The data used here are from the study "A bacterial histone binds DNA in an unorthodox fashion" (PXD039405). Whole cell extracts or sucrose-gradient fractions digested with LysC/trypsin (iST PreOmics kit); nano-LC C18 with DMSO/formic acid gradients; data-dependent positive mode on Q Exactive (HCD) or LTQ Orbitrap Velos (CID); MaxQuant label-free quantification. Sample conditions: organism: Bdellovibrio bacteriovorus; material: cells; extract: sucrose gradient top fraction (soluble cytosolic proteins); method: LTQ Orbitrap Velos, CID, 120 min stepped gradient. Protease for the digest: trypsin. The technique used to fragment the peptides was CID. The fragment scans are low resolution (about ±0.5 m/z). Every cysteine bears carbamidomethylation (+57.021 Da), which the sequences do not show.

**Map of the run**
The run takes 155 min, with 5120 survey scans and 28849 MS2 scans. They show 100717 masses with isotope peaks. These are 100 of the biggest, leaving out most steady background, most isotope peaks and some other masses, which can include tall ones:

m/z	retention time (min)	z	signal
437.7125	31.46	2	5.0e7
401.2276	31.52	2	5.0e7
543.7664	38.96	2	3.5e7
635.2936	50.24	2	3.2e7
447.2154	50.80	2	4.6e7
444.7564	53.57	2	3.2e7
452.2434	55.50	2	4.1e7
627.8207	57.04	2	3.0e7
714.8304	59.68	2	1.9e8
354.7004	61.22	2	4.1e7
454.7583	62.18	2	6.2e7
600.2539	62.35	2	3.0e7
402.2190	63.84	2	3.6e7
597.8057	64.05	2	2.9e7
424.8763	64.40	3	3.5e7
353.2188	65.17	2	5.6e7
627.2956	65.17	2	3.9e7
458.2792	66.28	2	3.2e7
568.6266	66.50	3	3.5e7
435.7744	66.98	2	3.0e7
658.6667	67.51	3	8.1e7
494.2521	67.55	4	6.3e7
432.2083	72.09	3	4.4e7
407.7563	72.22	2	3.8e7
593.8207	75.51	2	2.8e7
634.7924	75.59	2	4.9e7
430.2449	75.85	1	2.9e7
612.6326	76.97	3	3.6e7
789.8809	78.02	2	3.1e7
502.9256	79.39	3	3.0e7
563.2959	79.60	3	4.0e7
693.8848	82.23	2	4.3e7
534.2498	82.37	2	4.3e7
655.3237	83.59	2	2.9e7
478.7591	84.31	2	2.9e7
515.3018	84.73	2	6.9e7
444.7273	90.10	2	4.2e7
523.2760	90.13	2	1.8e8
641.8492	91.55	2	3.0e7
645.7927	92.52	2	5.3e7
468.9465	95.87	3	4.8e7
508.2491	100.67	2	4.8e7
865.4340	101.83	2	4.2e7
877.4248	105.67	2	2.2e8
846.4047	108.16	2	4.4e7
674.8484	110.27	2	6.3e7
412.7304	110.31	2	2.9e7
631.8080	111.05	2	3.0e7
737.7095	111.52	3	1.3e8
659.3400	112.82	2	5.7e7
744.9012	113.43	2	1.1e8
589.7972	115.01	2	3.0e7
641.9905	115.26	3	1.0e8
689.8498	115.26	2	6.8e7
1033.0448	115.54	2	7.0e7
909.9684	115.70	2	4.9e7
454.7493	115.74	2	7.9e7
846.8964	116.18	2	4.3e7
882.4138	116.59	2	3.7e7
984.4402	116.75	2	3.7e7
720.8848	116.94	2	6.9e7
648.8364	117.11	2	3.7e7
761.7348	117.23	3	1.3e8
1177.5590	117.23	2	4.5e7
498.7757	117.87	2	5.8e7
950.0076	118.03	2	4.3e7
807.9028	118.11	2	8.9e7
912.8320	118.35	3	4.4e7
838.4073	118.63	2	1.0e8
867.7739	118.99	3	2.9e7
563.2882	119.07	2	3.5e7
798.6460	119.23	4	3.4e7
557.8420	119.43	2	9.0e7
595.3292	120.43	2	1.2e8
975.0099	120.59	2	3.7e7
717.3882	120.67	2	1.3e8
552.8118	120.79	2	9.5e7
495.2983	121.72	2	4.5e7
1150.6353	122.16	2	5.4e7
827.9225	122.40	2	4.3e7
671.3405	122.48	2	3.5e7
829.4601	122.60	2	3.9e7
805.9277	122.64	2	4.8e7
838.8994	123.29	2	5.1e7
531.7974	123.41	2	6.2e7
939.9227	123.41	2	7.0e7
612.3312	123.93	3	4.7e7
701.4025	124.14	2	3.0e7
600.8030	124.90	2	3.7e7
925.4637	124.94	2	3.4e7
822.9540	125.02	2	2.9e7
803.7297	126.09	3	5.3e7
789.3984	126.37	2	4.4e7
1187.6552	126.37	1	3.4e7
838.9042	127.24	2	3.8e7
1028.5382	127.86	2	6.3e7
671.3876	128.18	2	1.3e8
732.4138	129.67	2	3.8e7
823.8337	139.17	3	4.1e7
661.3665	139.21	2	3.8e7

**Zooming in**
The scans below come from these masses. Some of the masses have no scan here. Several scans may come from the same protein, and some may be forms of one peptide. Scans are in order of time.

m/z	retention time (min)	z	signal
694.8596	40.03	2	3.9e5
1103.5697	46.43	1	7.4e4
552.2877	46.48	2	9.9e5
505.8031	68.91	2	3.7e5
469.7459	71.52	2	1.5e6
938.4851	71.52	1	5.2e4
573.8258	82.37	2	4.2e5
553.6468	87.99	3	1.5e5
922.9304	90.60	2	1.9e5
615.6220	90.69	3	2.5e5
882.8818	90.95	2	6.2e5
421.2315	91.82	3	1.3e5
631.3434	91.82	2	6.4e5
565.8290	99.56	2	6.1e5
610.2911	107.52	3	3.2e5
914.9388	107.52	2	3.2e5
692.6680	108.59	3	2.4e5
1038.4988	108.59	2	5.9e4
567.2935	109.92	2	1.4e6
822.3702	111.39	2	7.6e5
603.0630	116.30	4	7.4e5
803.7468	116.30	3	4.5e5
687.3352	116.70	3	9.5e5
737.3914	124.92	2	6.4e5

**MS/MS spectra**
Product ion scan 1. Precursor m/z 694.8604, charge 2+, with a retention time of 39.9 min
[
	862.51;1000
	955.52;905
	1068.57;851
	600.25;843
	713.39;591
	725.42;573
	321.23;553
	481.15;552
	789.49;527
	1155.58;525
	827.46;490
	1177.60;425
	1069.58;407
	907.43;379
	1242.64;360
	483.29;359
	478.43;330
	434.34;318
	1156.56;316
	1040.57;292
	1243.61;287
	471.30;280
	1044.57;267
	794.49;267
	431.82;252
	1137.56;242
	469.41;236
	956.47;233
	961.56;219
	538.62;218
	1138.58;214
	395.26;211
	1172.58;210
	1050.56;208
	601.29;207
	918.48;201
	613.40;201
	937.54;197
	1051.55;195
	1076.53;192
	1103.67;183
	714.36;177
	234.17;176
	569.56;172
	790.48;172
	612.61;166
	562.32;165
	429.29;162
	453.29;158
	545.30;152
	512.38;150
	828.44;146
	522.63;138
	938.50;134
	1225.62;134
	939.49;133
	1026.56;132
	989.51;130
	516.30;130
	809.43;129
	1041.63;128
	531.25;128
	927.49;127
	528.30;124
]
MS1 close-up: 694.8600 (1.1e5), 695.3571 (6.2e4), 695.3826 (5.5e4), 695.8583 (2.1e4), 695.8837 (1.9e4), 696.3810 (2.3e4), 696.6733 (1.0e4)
Peptide: ERNAEINQLSSK
Estimated probability: 0.99
Other contenders: none
Protein: PLD phosphodiesterase domain-containing protein (Bd1257, Q6MNJ6)
Fragment assignments:
234.17 y2
321.23 y3
395.26 y7++
434.34 y4
453.29 b4-H2O
471.30 b4
478.43 b8++
545.30 y5-NH3
562.32 y5
600.25 b5
601.29 b5 13C
713.39 b6
714.36 b6 13C
789.49 y7
790.48 y7 13C
809.43 b7-H2O
827.46 b7
828.44 b7 13C
918.48 y8
927.49 a8
937.54 b8-H2O
955.52 b8
956.47 b8 13C
989.51 y9
1040.57 a9
1050.56 b9-H2O
1068.57 b9
1069.58 b9 13C
1103.67 y10
1137.56 b10-H2O
1155.58 b10
1156.56 b10 13C
1225.62 b11-NH3
1242.64 b11
1243.61 b11 13C

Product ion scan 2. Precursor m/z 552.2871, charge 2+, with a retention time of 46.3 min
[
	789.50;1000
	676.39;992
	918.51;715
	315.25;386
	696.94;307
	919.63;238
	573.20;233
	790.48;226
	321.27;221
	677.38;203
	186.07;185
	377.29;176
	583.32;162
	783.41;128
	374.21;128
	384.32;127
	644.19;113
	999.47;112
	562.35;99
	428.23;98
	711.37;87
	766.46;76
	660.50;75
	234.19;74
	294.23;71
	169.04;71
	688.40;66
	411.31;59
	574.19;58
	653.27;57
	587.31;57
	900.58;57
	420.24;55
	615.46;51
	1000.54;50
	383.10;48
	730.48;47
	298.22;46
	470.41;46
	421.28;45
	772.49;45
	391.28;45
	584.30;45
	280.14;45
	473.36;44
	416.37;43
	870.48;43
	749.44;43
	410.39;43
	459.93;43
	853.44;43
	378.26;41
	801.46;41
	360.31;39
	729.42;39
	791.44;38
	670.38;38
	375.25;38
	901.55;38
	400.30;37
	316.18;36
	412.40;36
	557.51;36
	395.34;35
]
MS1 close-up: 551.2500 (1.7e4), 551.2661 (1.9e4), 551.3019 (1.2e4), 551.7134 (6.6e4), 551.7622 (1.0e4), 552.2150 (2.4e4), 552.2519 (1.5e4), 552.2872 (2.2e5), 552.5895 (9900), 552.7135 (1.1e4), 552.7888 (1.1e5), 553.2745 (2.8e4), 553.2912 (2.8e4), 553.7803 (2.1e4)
Relative to scan 1, the neutral mass is about 285.15 Da lighter. The peaks in common include that scan's y2, y3, y5, y7, y7++ and y8. Moved by the same mass: that scan's b4 to 186.07 (b2 here), b5 to 315.25 (b3 here), b6 to 428.23 (b4 here), b8 to 670.38 (b6 here), b9 to 783.41 (b7 here).
Peptide: NAEINQLSSK
Estimated probability: 0.99
Other contenders: none
Protein: PLD phosphodiesterase domain-containing protein (Bd1257, Q6MNJ6)
Fragment assignments:
169.04 b2-NH3
186.07 b2
234.19 y2
298.22 b3-NH3
315.25 b3
321.27 y3
395.34 y7++
400.30 a4
411.31 b4-NH3
416.37 y4-H2O
428.23 b4
562.35 y5
653.27 b6-NH3
670.38 b6
676.39 y6
677.38 y6 13C
766.46 b7-NH3
772.49 y7-NH3
783.41 b7
789.50 y7
790.48 y7 13C
853.44 b8-NH3
870.48 b8
900.58 y8-H2O
918.51 y8
919.63 y8 13C

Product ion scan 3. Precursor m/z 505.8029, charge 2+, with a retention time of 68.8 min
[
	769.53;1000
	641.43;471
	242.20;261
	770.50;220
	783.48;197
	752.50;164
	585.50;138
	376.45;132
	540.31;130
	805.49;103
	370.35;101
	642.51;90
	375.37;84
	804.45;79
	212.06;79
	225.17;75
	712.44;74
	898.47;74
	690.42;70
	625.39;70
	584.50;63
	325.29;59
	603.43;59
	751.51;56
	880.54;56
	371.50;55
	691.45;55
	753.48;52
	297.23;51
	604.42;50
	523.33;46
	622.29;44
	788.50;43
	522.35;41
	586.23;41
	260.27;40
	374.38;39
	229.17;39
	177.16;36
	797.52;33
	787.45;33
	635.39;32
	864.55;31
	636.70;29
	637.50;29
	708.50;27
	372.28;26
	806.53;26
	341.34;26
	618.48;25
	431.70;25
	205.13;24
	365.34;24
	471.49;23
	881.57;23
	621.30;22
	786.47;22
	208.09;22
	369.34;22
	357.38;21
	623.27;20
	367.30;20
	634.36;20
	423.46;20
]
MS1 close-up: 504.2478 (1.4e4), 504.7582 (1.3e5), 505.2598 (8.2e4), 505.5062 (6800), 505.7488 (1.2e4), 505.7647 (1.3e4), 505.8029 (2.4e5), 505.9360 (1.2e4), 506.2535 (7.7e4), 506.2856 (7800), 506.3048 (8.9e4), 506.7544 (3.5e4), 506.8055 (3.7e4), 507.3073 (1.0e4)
Peptide: LQQGLPNIK
Estimated probability: 0.99
Other contenders: none
Protein: PLD phosphodiesterase domain-containing protein (Bd1257, Q6MNJ6)
Fragment assignments:
225.17 b2-NH3
242.20 b2
260.27 y2
370.35 b3
374.38 y3
522.35 b5-H2O
523.33 b5-NH3
540.31 b5
584.50 y5
641.43 y6
642.51 y6 13C
751.51 b7
752.50 y7-NH3
753.48 y7-NH3 13C
769.53 y7
770.50 y7 13C
864.55 b8
880.54 y8-NH3
881.57 y8-NH3 13C

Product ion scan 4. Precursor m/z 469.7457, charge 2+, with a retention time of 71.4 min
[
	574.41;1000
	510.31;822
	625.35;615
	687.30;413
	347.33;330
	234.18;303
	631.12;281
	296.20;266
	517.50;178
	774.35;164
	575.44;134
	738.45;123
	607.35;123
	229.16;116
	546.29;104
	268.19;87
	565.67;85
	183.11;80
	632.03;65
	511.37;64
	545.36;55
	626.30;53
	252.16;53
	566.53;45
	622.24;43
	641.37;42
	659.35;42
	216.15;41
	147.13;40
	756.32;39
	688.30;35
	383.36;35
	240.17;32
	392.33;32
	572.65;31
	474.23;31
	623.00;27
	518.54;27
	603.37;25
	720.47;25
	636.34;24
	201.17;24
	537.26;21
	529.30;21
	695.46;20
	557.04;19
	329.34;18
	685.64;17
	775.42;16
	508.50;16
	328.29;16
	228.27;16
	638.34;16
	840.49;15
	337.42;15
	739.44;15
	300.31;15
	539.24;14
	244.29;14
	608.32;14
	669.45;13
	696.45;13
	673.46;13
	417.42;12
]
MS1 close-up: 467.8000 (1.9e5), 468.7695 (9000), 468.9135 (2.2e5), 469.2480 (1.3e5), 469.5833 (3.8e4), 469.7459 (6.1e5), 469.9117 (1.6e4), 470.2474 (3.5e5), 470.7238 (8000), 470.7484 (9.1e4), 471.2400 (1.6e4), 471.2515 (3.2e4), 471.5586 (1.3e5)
Peptide: EALDYISK
Estimated probability: 0.99
Other contenders: none
Protein: PLD phosphodiesterase domain-containing protein (Bd1257, Q6MNJ6)
Fragment assignments:
147.13 y1
183.11 b2-H2O
201.17 b2
216.15 y2-H2O
234.18 y2
296.20 b3-H2O
347.33 y3
510.31 y4
511.37 y4 13C
607.35 y5-H2O
625.35 y5
626.30 y5 13C
687.30 b6-H2O
688.30 b6-H2O 13C
720.47 y6-H2O
738.45 y6
739.44 y6 13C
774.35 b7-H2O
775.42 b7-H2O 13C

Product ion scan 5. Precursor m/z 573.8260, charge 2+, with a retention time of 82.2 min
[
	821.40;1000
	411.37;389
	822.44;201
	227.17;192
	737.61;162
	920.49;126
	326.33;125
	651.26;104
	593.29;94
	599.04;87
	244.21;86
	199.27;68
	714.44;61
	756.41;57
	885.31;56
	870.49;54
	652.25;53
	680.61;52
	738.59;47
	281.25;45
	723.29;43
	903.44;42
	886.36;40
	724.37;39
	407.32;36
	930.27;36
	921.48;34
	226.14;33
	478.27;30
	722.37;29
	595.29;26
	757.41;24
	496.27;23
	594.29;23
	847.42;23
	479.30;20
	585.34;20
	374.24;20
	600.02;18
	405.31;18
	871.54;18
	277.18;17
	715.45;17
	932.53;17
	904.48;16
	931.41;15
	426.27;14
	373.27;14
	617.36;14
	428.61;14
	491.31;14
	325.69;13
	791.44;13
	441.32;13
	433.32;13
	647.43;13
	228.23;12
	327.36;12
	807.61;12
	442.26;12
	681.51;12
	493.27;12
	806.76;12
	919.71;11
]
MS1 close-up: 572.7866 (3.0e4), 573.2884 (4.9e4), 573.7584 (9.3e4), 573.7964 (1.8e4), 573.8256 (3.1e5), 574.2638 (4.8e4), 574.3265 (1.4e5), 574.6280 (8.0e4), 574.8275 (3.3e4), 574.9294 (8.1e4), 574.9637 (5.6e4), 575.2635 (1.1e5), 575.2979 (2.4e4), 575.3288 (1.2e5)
Peptide: ILVPEVTM(ox)TK
Estimated probability: 0.99
Other contenders: none
Protein: PLD phosphodiesterase domain-containing protein (Bd1257, Q6MNJ6)
Fragment assignments:
199.27 a2
227.17 b2
326.33 b3
411.37 y7++
478.27 y4-H2O
496.27 y4
595.29 y5
651.26 b6
652.25 b6 13C
821.40 y7
822.44 y7 13C
903.44 y8-NH3
904.48 y8-NH3 13C
920.49 y8
921.48 y8 13C

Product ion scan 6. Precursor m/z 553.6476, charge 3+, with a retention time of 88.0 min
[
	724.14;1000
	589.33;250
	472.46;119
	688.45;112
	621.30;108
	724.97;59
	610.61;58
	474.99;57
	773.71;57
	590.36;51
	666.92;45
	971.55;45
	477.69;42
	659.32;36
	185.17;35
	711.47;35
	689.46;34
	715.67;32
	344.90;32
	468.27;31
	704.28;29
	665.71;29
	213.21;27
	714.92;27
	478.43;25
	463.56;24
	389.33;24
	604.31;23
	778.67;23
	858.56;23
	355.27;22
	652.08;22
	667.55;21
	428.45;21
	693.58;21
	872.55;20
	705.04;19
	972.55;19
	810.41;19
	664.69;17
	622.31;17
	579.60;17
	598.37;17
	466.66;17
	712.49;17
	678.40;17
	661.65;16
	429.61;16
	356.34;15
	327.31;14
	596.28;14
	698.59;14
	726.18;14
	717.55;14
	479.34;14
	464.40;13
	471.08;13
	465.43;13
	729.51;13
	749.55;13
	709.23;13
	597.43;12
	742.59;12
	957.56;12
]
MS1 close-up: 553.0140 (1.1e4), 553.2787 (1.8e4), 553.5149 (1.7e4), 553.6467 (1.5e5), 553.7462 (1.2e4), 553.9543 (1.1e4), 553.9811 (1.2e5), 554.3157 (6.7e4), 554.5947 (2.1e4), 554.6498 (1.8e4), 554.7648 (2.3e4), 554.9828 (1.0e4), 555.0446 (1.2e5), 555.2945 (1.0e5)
Peptide: LVNLRDPYVSINQK
Estimated probability: 0.99
Other contenders: none
Protein: PLD phosphodiesterase domain-containing protein (Bd1257, Q6MNJ6)
Fragment assignments:
185.17 a2
213.21 b2
344.90 y6++
389.33 y3
474.99 y8++
589.33 y5
590.36 y5 13C
610.61 y10++
666.92 y11++
688.45 y6
689.46 y6 13C
711.47 b6
712.49 b6 13C
724.14 y12++
773.71 y13++
971.55 b8
972.55 b8 13C

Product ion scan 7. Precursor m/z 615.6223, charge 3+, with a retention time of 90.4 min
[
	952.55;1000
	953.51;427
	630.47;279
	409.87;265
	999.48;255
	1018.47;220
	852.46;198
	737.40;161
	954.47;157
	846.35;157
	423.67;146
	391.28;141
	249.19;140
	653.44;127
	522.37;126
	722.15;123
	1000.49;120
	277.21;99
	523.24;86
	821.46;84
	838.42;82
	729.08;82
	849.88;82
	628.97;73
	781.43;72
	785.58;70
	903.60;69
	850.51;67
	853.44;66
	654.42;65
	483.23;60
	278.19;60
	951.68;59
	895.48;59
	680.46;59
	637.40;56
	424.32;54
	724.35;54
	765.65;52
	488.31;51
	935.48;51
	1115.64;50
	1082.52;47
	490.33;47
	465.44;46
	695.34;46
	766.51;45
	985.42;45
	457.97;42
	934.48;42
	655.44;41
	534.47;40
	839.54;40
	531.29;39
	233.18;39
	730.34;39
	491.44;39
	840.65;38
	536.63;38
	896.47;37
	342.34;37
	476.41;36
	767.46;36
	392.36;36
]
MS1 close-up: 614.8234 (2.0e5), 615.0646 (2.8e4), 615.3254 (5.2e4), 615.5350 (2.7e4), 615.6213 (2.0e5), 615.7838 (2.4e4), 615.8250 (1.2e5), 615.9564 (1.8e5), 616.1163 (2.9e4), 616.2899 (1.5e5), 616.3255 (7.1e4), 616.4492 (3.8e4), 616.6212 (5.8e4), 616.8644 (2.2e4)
Peptide: HITSM(ox)PYFDGYQLEK
Estimated probability: 0.99
Other contenders: none
Protein: PLD phosphodiesterase domain-containing protein (Bd1257, Q6MNJ6)
Fragment assignments:
233.18 b2-H2O
423.67 b7++
630.47 y10++
680.46 y5
729.08 b12++
737.40 y6
785.58 b13++
846.35 b7
849.88 b14++
852.46 y7
853.44 y7 13C
999.48 y8
1000.49 y8 13C

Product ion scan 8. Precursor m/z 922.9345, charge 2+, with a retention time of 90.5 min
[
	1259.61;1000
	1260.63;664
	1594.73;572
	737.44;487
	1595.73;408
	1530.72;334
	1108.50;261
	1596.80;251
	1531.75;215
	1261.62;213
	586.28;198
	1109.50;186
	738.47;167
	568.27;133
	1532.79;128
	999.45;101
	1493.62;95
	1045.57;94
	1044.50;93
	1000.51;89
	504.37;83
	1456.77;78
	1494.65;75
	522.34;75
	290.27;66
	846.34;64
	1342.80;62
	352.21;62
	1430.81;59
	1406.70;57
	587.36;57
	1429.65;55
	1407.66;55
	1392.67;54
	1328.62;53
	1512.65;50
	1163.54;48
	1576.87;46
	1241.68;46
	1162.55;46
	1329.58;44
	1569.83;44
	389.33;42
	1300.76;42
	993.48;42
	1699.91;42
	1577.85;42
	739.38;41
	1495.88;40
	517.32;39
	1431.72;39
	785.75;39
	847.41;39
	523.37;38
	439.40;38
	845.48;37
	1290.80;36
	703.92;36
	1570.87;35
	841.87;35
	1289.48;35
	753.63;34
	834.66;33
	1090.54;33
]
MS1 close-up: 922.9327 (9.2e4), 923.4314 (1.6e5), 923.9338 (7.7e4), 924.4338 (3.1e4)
The same neutral mass as scan 7, at another charge and at about the same time. The peaks in common include scan 7's b7, y6 and y8.
Peptide: HITSM(ox)PYFDGYQLEK
Estimated probability: 0.99
Other contenders: none
Protein: PLD phosphodiesterase domain-containing protein (Bd1257, Q6MNJ6)
Fragment assignments:
352.21 b3
389.33 y3
439.40 b4
517.32 y4
568.27 b5-H2O
586.28 b5
587.36 b5 13C
703.92 y11++
737.44 y6
738.47 y6 13C
846.34 b7
847.41 b7 13C
993.48 b8
999.45 y8
1090.54 b9-H2O
1108.50 b9
1109.50 b9 13C
1162.55 y9
1241.68 y10-H2O
1259.61 y10
1260.63 y10 13C
1328.62 b11
1329.58 b11 13C
1406.70 y11
1407.66 y11 13C
1456.77 b12
1493.62 y12
1494.65 y12 13C
1569.83 b13
1570.87 b13 13C
1594.73 y13
1595.73 y13 13C

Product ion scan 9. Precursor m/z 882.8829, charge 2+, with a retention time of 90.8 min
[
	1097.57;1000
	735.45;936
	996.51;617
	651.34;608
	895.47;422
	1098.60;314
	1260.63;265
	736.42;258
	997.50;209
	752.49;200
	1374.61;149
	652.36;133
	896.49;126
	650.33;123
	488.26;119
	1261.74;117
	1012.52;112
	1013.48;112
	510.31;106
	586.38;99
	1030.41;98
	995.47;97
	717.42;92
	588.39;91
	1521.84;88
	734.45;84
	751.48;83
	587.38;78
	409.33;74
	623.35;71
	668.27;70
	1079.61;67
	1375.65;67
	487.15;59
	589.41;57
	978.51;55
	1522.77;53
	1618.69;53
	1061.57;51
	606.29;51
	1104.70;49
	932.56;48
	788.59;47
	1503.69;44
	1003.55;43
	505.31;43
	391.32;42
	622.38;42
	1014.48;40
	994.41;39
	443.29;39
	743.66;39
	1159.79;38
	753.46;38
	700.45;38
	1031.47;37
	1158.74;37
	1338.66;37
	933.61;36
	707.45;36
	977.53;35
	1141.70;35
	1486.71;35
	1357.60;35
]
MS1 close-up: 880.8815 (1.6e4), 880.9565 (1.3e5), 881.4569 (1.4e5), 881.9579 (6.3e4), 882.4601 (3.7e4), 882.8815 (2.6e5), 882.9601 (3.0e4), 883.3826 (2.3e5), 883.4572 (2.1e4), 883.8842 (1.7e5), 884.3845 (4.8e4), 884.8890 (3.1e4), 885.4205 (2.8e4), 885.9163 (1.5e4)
Peptide: QDFNYTTCPQTFDK
Estimated probability: 0.99
Other contenders: none
Protein: PLD phosphodiesterase domain-containing protein (Bd1257, Q6MNJ6)
Fragment assignments:
409.33 y3
487.15 b4-H2O
488.26 b4-NH3
505.31 b4
510.31 y4
650.33 b5-H2O
651.34 b5-NH3
652.36 b5-NH3 13C
668.27 b5
717.42 y6-H2O
735.45 y6
736.42 y6 13C
751.48 b6-H2O
752.49 b6-NH3 or y12-H2O++
895.47 y7
896.49 y7 13C
978.51 y8-H2O
996.51 y8
997.50 y8 13C
1012.52 b8-H2O
1030.41 b8
1031.47 b8 13C
1079.61 y9-H2O
1097.57 y9
1098.60 y9 13C
1260.63 y10
1261.74 y10 13C
1338.66 b11-H2O
1357.60 y11-NH3
1374.61 y11
1375.65 y11 13C
1486.71 b12-NH3
1521.84 y12
1522.77 y12 13C
1618.69 b13

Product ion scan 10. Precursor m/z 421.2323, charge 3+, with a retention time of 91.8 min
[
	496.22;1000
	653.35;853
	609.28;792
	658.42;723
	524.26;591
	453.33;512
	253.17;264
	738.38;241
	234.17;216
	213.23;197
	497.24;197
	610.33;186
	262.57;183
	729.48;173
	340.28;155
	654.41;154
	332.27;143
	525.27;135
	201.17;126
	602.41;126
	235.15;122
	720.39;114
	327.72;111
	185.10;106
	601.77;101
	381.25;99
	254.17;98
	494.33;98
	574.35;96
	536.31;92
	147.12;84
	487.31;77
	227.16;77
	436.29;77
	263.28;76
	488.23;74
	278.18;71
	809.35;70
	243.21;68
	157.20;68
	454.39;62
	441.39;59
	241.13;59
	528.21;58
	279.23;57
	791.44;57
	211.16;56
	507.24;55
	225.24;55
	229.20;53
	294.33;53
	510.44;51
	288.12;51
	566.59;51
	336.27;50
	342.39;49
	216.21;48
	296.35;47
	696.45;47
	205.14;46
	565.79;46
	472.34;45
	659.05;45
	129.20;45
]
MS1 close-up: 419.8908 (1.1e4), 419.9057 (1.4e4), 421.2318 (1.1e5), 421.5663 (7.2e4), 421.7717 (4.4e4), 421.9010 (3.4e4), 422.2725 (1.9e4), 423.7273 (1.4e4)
Peptide: KNPLAELDFSK
Estimated probability: 0.99
Other contenders: none
Protein: PLD phosphodiesterase domain-containing protein (Bd1257, Q6MNJ6)
Fragment assignments:
147.12 y1
216.21 y2-H2O
225.24 b2-H2O
227.16 b4++
234.17 y2
243.21 b2
262.57 b5++
340.28 b3
381.25 y3
436.29 b4-NH3
441.39 b8++
453.33 b4
454.39 b4 13C
496.22 y4
497.24 y4 13C
510.44 y9++
524.26 b5
525.27 b5 13C
609.28 y5
610.33 y5 13C
653.35 b6
654.41 b6 13C
720.39 y6-H2O
738.38 y6
791.44 y7-H2O
809.35 y7

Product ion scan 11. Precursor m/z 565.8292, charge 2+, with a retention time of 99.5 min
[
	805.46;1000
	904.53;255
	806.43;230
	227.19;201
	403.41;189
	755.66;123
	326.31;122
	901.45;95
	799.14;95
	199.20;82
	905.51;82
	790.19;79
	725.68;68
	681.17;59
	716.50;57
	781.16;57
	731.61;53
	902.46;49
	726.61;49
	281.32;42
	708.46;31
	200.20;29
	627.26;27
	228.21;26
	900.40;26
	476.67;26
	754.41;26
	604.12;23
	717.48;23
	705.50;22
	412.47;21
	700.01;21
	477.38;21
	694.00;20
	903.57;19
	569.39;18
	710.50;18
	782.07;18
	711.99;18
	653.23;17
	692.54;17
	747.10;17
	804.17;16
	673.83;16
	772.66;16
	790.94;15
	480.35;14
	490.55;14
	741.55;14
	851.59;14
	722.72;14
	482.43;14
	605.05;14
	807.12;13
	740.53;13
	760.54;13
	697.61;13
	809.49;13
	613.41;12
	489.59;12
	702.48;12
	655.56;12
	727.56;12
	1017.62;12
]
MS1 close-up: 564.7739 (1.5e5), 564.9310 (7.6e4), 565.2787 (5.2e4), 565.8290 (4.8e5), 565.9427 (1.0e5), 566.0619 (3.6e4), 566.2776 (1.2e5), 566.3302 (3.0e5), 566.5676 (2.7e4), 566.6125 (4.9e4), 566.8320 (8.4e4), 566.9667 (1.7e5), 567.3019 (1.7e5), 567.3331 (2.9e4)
Relative to scan 5, this peptide measures about 15.99 Da lighter. Shared peaks include that scan's b2 and b3. Moved by the same mass, divided by the ion's charge: scan 5's y7 to 805.46, y7++ to 403.41, y8 to 904.53.
Peptide: ILVPEVTMTK
Estimated probability: 0.99
Other contenders: none
Protein: PLD phosphodiesterase domain-containing protein (Bd1257, Q6MNJ6)
Fragment assignments:
199.20 a2
227.19 b2
326.31 b3
403.41 y7++
708.46 y6
805.46 y7
806.43 y7 13C
904.53 y8
905.51 y8 13C

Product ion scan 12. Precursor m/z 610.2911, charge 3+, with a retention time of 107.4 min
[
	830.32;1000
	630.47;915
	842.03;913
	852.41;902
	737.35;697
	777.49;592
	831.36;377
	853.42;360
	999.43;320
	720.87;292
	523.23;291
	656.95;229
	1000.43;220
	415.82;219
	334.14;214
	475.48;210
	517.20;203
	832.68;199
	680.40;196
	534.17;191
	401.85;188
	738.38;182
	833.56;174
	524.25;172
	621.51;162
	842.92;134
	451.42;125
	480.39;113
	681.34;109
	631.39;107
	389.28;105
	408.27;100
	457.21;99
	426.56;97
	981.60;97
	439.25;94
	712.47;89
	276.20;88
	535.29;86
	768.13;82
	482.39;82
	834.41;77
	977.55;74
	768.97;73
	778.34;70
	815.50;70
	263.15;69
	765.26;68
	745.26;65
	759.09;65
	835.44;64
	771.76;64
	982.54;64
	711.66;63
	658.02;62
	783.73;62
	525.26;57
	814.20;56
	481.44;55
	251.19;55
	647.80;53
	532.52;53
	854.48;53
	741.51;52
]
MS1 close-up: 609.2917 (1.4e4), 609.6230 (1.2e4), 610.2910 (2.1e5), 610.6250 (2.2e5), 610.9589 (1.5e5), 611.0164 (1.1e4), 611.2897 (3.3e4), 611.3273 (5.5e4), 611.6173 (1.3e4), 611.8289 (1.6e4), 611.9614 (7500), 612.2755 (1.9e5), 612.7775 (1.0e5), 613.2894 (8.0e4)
Against scan 7, this peptide measures about 15.99 Da lighter. The peaks in common include that scan's y5, y6, y7, y8 and y10++. Moved by the same mass, divided by the ion's charge: scan 7's b7 to 830.32, b7++ to 415.82, b12++ to 720.87, b13++ to 777.49, b14++ to 842.03.
Peptide: HITSMPYFDGYQLEK
Estimated probability: 0.99
Other contenders: none
Protein: PLD phosphodiesterase domain-containing protein (Bd1257, Q6MNJ6)
Fragment assignments:
251.19 b2
276.20 y2
334.14 b3-H2O or b6++
389.28 y3
415.82 b7++
426.56 y7++
439.25 b4
480.39 b8-H2O++
517.20 y4
630.47 y10++
647.80 b11-H2O++
656.95 b11++
680.40 y5
681.34 y5 13C
720.87 b12++
737.35 y6
738.38 y6 13C
777.49 b13++
830.32 b7
831.36 b7 13C
842.03 b14++
852.41 y7
853.42 y7 13C
977.55 b8
999.43 y8
1000.43 y8 13C

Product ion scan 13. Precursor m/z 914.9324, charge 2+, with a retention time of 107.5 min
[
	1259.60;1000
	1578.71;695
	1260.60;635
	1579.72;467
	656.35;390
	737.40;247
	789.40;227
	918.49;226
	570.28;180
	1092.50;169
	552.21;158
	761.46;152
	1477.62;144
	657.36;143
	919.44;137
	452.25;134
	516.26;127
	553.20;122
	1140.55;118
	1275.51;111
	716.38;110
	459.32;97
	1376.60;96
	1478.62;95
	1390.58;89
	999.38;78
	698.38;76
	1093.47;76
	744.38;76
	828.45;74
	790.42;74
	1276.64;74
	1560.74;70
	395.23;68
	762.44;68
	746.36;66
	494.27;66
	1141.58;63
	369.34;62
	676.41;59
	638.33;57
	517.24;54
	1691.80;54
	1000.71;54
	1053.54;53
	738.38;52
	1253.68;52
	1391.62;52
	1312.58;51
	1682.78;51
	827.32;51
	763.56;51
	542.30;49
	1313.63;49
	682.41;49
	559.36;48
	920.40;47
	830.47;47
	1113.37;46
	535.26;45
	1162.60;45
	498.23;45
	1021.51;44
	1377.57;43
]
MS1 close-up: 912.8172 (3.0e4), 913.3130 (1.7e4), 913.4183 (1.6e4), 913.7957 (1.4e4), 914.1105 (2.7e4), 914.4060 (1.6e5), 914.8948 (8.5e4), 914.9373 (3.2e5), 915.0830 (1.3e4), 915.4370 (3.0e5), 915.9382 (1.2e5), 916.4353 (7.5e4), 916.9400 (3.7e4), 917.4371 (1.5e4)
Same neutral mass as scan 12, in a different charge state and at about the same time. The peaks in common include that scan's b7, y6 and y8.
Peptide: HITSMPYFDGYQLEK
Estimated probability: 0.99
Other contenders: none
Protein: PLD phosphodiesterase domain-containing protein (Bd1257, Q6MNJ6)
Fragment assignments:
542.30 a5
552.21 b5-H2O
570.28 b5
737.40 y6
738.38 y6 13C
830.47 b7
999.38 y8
1092.50 b9
1093.47 b9 13C
1162.60 y9
1259.60 y10
1260.60 y10 13C
1312.58 b11
1313.63 b11 13C
1390.58 y11
1391.62 y11 13C
1477.62 y12
1478.62 y12 13C
1560.74 y13-H2O
1578.71 y13
1579.72 y13 13C
1682.78 b14
1691.80 y14

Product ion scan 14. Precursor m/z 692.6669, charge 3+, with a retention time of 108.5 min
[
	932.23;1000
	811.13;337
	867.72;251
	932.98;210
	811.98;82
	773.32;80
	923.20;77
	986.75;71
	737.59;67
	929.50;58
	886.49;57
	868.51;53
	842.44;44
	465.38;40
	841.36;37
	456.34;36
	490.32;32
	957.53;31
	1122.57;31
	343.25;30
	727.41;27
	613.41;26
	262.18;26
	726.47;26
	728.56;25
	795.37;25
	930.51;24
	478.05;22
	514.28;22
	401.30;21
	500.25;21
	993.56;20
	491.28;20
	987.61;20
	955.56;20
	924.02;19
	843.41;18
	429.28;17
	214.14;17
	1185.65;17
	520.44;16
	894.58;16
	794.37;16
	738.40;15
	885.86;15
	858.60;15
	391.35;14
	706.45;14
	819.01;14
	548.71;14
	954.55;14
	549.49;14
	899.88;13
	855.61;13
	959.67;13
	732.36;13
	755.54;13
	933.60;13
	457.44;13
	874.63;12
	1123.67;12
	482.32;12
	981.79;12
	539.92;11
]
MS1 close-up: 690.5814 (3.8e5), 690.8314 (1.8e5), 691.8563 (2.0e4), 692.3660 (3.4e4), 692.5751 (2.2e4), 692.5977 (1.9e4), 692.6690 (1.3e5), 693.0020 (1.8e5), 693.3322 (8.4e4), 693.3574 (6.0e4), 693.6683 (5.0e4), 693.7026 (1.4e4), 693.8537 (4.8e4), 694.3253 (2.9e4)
Peptide: NVEIFEWTQPNSIM(ox)HSK
Estimated probability: 0.90
Other contenders: none
Protein: PLD phosphodiesterase domain-containing protein (Bd1257, Q6MNJ6)
Fragment assignments:
343.25 b3
456.34 b4
457.44 b4 13C
465.38 y8++
500.25 y4-H2O
613.41 y5-H2O
737.59 y12++
811.13 y13++
867.72 y14++
923.20 y15-H2O++
929.50 y8
930.51 y8 13C
932.23 y15++

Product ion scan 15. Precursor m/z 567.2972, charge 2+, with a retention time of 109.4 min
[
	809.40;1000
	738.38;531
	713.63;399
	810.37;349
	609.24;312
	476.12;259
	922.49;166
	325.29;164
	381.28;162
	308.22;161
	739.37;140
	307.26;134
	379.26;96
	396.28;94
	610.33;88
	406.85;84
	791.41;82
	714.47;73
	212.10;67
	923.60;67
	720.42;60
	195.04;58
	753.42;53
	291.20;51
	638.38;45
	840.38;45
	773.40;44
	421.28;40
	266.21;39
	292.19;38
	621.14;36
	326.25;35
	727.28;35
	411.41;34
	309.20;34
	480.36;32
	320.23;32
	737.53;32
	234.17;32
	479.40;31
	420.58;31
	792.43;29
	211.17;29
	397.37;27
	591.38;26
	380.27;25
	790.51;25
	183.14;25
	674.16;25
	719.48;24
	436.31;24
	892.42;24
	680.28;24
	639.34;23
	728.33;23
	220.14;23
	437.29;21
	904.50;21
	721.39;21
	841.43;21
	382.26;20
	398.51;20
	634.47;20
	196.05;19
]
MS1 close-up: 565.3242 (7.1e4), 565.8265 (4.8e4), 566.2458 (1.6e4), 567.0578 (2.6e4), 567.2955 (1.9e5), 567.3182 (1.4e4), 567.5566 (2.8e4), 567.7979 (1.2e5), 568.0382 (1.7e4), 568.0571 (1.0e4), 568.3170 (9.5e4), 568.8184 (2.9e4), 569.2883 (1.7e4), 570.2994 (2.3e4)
Relative to scan 10, the neutral mass is about 128.10 Da lighter. Recurring here: scan 10's y2, y3, y5, y6 and y7. Moved by the same mass: scan 10's b3 to 212.10 (b2 here), b4 to 325.29 (b3 here), b5 to 396.28 (b4 here).
Peptide: NPLAELDFSK
Estimated probability: 0.99
Other contenders: none
Protein: PLD phosphodiesterase domain-containing protein (Bd1257, Q6MNJ6)
Fragment assignments:
195.04 b2-NH3
212.10 b2
234.17 y2
307.26 b3-H2O
308.22 b3-NH3
325.29 b3
379.26 b4-NH3
380.27 b4-NH3 13C
381.28 y3
382.26 y3 13C
396.28 b4
397.37 b4 13C
591.38 y5-H2O
609.24 y5
610.33 y5 13C
638.38 b6
639.34 b6 13C
720.42 y6-H2O
738.38 y6
739.37 y6 13C
753.42 b7
791.41 y7-H2O
809.40 y7
810.37 y7 13C
904.50 y8-H2O
922.49 y8
923.60 y8 13C

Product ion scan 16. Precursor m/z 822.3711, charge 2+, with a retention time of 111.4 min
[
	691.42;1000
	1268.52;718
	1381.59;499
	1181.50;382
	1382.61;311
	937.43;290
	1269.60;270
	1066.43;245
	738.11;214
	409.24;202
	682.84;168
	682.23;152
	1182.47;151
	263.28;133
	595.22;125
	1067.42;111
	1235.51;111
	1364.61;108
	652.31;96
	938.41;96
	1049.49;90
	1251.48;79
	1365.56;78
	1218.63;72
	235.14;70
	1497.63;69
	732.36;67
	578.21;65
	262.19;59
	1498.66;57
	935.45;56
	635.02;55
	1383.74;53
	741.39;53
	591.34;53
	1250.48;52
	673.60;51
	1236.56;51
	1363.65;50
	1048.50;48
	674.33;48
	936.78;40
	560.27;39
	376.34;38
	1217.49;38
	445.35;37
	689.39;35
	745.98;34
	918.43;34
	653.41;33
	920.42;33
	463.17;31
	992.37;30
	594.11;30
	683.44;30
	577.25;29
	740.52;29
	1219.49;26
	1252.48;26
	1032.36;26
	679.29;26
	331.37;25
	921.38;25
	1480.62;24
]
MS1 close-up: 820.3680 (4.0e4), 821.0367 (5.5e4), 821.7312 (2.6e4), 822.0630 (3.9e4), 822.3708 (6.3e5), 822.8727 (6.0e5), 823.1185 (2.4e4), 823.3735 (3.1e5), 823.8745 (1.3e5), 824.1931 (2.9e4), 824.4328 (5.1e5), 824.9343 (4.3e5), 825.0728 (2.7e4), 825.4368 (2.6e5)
Peptide: YVLSDENNGGWFDK
Estimated probability: 0.99
Other contenders: none
Protein: PLD phosphodiesterase domain-containing protein (Bd1257, Q6MNJ6)
Fragment assignments:
235.14 a2
262.19 y2
263.28 b2
376.34 b3
409.24 y3
445.35 b4-H2O
463.17 b4
560.27 b5-H2O
577.25 y4-H2O
591.34 y10++
595.22 y4
652.31 y5
653.41 y5 13C
679.29 a6
682.23 y12-H2O++
689.39 b6-H2O
691.42 y12++
918.43 b8-NH3
920.42 y8-NH3
921.38 y8-NH3 13C
935.45 b8
937.43 y8
938.41 y8 13C
992.37 b9
1032.36 b10-NH3
1048.50 y9-H2O
1049.49 b10
1066.43 y9
1067.42 y9 13C
1181.50 y10
1182.47 y10 13C
1217.49 b11-H2O
1218.63 b11-NH3
1219.49 b11-NH3 13C
1235.51 b11
1236.56 b11 13C
1250.48 y11-H2O
1251.48 y11-NH3
1252.48 y11-NH3 13C
1268.52 y11
1269.60 y11 13C
1363.65 y12-H2O
1364.61 b12-H2O or y12-NH3
1381.59 y12
1497.63 b13
1498.66 b13 13C

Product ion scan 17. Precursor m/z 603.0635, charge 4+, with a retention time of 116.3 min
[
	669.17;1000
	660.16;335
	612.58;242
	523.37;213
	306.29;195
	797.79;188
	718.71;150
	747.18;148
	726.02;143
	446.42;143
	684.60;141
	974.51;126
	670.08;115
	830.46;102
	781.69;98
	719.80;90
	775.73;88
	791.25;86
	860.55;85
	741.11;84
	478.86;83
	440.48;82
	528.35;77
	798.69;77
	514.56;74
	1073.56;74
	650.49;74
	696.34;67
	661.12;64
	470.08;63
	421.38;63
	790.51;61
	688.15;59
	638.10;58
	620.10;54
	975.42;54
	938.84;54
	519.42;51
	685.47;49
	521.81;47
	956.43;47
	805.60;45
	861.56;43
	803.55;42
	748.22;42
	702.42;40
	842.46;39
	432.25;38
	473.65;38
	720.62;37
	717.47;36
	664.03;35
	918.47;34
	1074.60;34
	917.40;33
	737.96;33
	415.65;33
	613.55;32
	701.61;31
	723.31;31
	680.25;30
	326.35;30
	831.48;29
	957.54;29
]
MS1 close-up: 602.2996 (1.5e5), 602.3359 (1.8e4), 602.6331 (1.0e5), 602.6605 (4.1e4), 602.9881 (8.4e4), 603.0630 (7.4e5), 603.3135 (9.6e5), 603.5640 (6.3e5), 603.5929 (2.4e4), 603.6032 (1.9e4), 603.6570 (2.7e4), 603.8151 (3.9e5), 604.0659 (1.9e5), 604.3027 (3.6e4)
Peptide: SFIHDTESGVLILHGPTALDMR
Estimated probability: 0.99
Other contenders: none
Protein: PLD phosphodiesterase domain-containing protein (Bd1257, Q6MNJ6)
Fragment assignments:
306.29 y2
421.38 y3
446.42 y12+++
612.58 y11++
650.49 b12++
660.16 y12-H2O++
669.17 y12++
701.61 b6
718.71 y13++
726.02 y20+++
747.18 y14++
775.73 b14++
781.69 y15-H2O++
790.51 y15++
803.55 y7
830.46 b7
831.48 b7 13C
842.46 y8-H2O
860.55 y8
861.56 y8 13C
917.40 b8
974.51 b9
975.42 b9 13C
1073.56 b10
1074.60 b10 13C

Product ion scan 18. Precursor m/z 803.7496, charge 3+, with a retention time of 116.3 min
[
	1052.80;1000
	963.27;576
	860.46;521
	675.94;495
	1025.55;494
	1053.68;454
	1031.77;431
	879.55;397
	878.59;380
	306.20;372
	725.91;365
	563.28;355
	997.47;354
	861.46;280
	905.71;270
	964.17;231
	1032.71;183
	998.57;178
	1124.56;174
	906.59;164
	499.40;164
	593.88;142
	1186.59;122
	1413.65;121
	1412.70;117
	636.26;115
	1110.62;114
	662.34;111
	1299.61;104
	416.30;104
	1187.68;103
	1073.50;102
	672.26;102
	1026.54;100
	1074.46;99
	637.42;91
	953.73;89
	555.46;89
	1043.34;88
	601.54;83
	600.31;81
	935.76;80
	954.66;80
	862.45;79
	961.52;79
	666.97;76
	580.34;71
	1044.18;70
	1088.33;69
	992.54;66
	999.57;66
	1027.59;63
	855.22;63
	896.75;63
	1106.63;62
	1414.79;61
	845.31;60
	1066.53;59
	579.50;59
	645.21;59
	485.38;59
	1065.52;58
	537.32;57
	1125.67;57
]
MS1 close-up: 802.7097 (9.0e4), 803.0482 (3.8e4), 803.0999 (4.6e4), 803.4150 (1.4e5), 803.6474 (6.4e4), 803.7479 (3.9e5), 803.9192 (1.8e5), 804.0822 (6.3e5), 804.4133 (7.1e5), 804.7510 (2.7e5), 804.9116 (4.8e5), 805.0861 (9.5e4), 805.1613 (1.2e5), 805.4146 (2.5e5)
The same neutral mass as scan 17, at another charge and at about the same time. The peaks in common include that scan's b10, y2, y8 and y20+++.
Peptide: SFIHDTESGVLILHGPTALDMR
Estimated probability: 0.99
Other contenders: none
Protein: PLD phosphodiesterase domain-containing protein (Bd1257, Q6MNJ6)
Fragment assignments:
306.20 y2
485.38 b4
499.40 y9++
537.32 b10++
593.88 b11++
600.31 b5
725.91 y20+++
855.22 y16++
860.46 y8
861.46 y8 13C
905.71 y17++
963.27 y18++
997.47 y9
998.57 y9 13C
1031.77 y19++
1052.80 b20++
1073.50 b10
1088.33 y20++
1110.62 y10
1186.59 b11
1187.68 b11 13C
1299.61 b12
1412.70 b13
1413.65 b13 13C

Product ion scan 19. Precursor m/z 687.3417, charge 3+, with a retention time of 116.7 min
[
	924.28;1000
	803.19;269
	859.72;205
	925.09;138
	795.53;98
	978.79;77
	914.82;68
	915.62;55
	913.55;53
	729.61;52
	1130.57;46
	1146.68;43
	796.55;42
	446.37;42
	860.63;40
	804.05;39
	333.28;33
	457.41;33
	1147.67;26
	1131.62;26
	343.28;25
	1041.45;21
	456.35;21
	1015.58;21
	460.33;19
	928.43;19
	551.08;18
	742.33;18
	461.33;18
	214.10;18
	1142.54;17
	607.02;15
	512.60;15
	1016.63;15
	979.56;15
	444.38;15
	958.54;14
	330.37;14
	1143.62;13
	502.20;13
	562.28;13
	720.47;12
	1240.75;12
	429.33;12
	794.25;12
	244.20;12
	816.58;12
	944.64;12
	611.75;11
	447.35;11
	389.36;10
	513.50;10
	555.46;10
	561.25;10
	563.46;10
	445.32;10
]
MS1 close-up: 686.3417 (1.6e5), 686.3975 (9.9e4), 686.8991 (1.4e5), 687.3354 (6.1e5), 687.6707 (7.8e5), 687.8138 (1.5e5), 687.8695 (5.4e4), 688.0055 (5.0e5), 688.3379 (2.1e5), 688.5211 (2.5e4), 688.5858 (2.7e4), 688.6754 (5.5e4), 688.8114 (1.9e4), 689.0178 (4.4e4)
Relative to scan 14, the neutral mass is about 15.98 Da lighter. The peaks in common include scan 14's b3 and b4. Shifted by that mass, divided by the ion's charge: scan 14's y8 to 913.55, y8++ to 457.41, y12++ to 729.61, y13++ to 803.19, y14++ to 859.72.
Peptide: NVEIFEWTQPNSIMHSK
Estimated probability: 0.90
Other contenders: none
Protein: PLD phosphodiesterase domain-containing protein (Bd1257, Q6MNJ6)
Fragment assignments:
343.28 b3
456.35 b4
457.41 y8++
729.61 y12++
803.19 y13++
859.72 y14++
913.55 y8
924.28 y15++
1130.57 b9-NH3
1131.62 b9-NH3 13C
1147.67 b9

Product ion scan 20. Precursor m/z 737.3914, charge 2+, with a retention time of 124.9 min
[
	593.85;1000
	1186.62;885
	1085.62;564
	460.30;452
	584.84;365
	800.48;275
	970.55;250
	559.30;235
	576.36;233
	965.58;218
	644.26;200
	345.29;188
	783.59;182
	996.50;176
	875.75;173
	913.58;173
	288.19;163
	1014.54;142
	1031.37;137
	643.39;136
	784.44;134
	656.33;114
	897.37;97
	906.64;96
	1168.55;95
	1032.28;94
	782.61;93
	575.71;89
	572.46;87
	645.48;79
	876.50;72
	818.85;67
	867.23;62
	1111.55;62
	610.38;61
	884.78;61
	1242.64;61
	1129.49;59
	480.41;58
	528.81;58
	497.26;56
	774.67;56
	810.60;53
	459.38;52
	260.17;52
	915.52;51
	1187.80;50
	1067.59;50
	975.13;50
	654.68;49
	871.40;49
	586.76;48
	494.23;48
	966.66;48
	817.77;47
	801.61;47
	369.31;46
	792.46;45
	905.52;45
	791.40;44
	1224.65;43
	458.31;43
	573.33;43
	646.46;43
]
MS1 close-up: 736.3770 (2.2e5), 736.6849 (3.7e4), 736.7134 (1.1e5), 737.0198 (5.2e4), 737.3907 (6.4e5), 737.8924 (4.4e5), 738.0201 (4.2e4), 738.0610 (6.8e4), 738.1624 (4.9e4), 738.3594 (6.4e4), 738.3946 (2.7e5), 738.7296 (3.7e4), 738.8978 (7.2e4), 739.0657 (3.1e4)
Peptide: TWTN(deam)GLQLVDLGR
Estimated probability: 0.99
Other contenders: none
Protein: PLD phosphodiesterase domain-containing protein (Bd1257, Q6MNJ6)
Fragment assignments:
260.17 a2
288.19 b2
345.29 y3
460.30 y4
559.30 y5
584.84 y11-H2O++
593.85 y11++
656.33 b6-H2O
800.48 y7
801.61 y7 13C
913.58 y8
915.52 b8
970.55 y9
996.50 b9-H2O
1014.54 b9
1067.59 y10-H2O
1085.62 y10
1111.55 b10-H2O
1129.49 b10
1186.62 y11
1187.80 y11 13C
1224.65 b11-H2O
1242.64 b11

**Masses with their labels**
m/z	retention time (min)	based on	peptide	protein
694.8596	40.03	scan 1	ERNAEINQLSSK	PLD phosphodiesterase domain-containing protein (Q6MNJ6)
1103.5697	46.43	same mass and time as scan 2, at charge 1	NAEINQLSSK	PLD phosphodiesterase domain-containing protein (Q6MNJ6)
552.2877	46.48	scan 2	NAEINQLSSK	PLD phosphodiesterase domain-containing protein (Q6MNJ6)
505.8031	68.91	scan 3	LQQGLPNIK	PLD phosphodiesterase domain-containing protein (Q6MNJ6)
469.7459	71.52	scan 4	EALDYISK	PLD phosphodiesterase domain-containing protein (Q6MNJ6)
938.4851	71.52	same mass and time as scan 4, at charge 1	EALDYISK	PLD phosphodiesterase domain-containing protein (Q6MNJ6)
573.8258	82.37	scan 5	ILVPEVTM(ox)TK	PLD phosphodiesterase domain-containing protein (Q6MNJ6)
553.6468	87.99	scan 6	LVNLRDPYVSINQK	PLD phosphodiesterase domain-containing protein (Q6MNJ6)
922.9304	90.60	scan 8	HITSM(ox)PYFDGYQLEK	PLD phosphodiesterase domain-containing protein (Q6MNJ6)
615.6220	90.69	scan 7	HITSM(ox)PYFDGYQLEK	PLD phosphodiesterase domain-containing protein (Q6MNJ6)
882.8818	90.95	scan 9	QDFNYTTCPQTFDK	PLD phosphodiesterase domain-containing protein (Q6MNJ6)
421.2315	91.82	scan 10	KNPLAELDFSK	PLD phosphodiesterase domain-containing protein (Q6MNJ6)
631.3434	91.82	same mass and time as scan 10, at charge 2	KNPLAELDFSK	PLD phosphodiesterase domain-containing protein (Q6MNJ6)
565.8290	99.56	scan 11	ILVPEVTMTK	PLD phosphodiesterase domain-containing protein (Q6MNJ6)
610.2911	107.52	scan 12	HITSMPYFDGYQLEK	PLD phosphodiesterase domain-containing protein (Q6MNJ6)
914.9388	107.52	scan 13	HITSMPYFDGYQLEK	PLD phosphodiesterase domain-containing protein (Q6MNJ6)
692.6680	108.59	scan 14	NVEIFEWTQPNSIM(ox)HSK	PLD phosphodiesterase domain-containing protein (Q6MNJ6)
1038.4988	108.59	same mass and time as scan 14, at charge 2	NVEIFEWTQPNSIM(ox)HSK	PLD phosphodiesterase domain-containing protein (Q6MNJ6)
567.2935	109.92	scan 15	NPLAELDFSK	PLD phosphodiesterase domain-containing protein (Q6MNJ6)
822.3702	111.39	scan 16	YVLSDENNGGWFDK	PLD phosphodiesterase domain-containing protein (Q6MNJ6)
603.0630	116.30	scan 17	SFIHDTESGVLILHGPTALDMR	PLD phosphodiesterase domain-containing protein (Q6MNJ6)
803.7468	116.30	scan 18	SFIHDTESGVLILHGPTALDMR	PLD phosphodiesterase domain-containing protein (Q6MNJ6)
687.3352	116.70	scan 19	NVEIFEWTQPNSIMHSK	PLD phosphodiesterase domain-containing protein (Q6MNJ6)
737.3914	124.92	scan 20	TWTN(deam)GLQLVDLGR	PLD phosphodiesterase domain-containing protein (Q6MNJ6)

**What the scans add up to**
- Scans 1, 2, 3, 4, 5, 6, 7, 8, 9, 10, 11, 12, 13, 14, 15, 16, 17, 18, 19 and 20: 14 peptides of PLD phosphodiesterase domain-containing protein (Bd1257, Q6MNJ6). These scans cover residues 89-100, 246-258, 291-318, 335-345, 384-393, 402-410, 416-429, 554-568, 639-655, 675-696 and 698-705 of its 730 residues.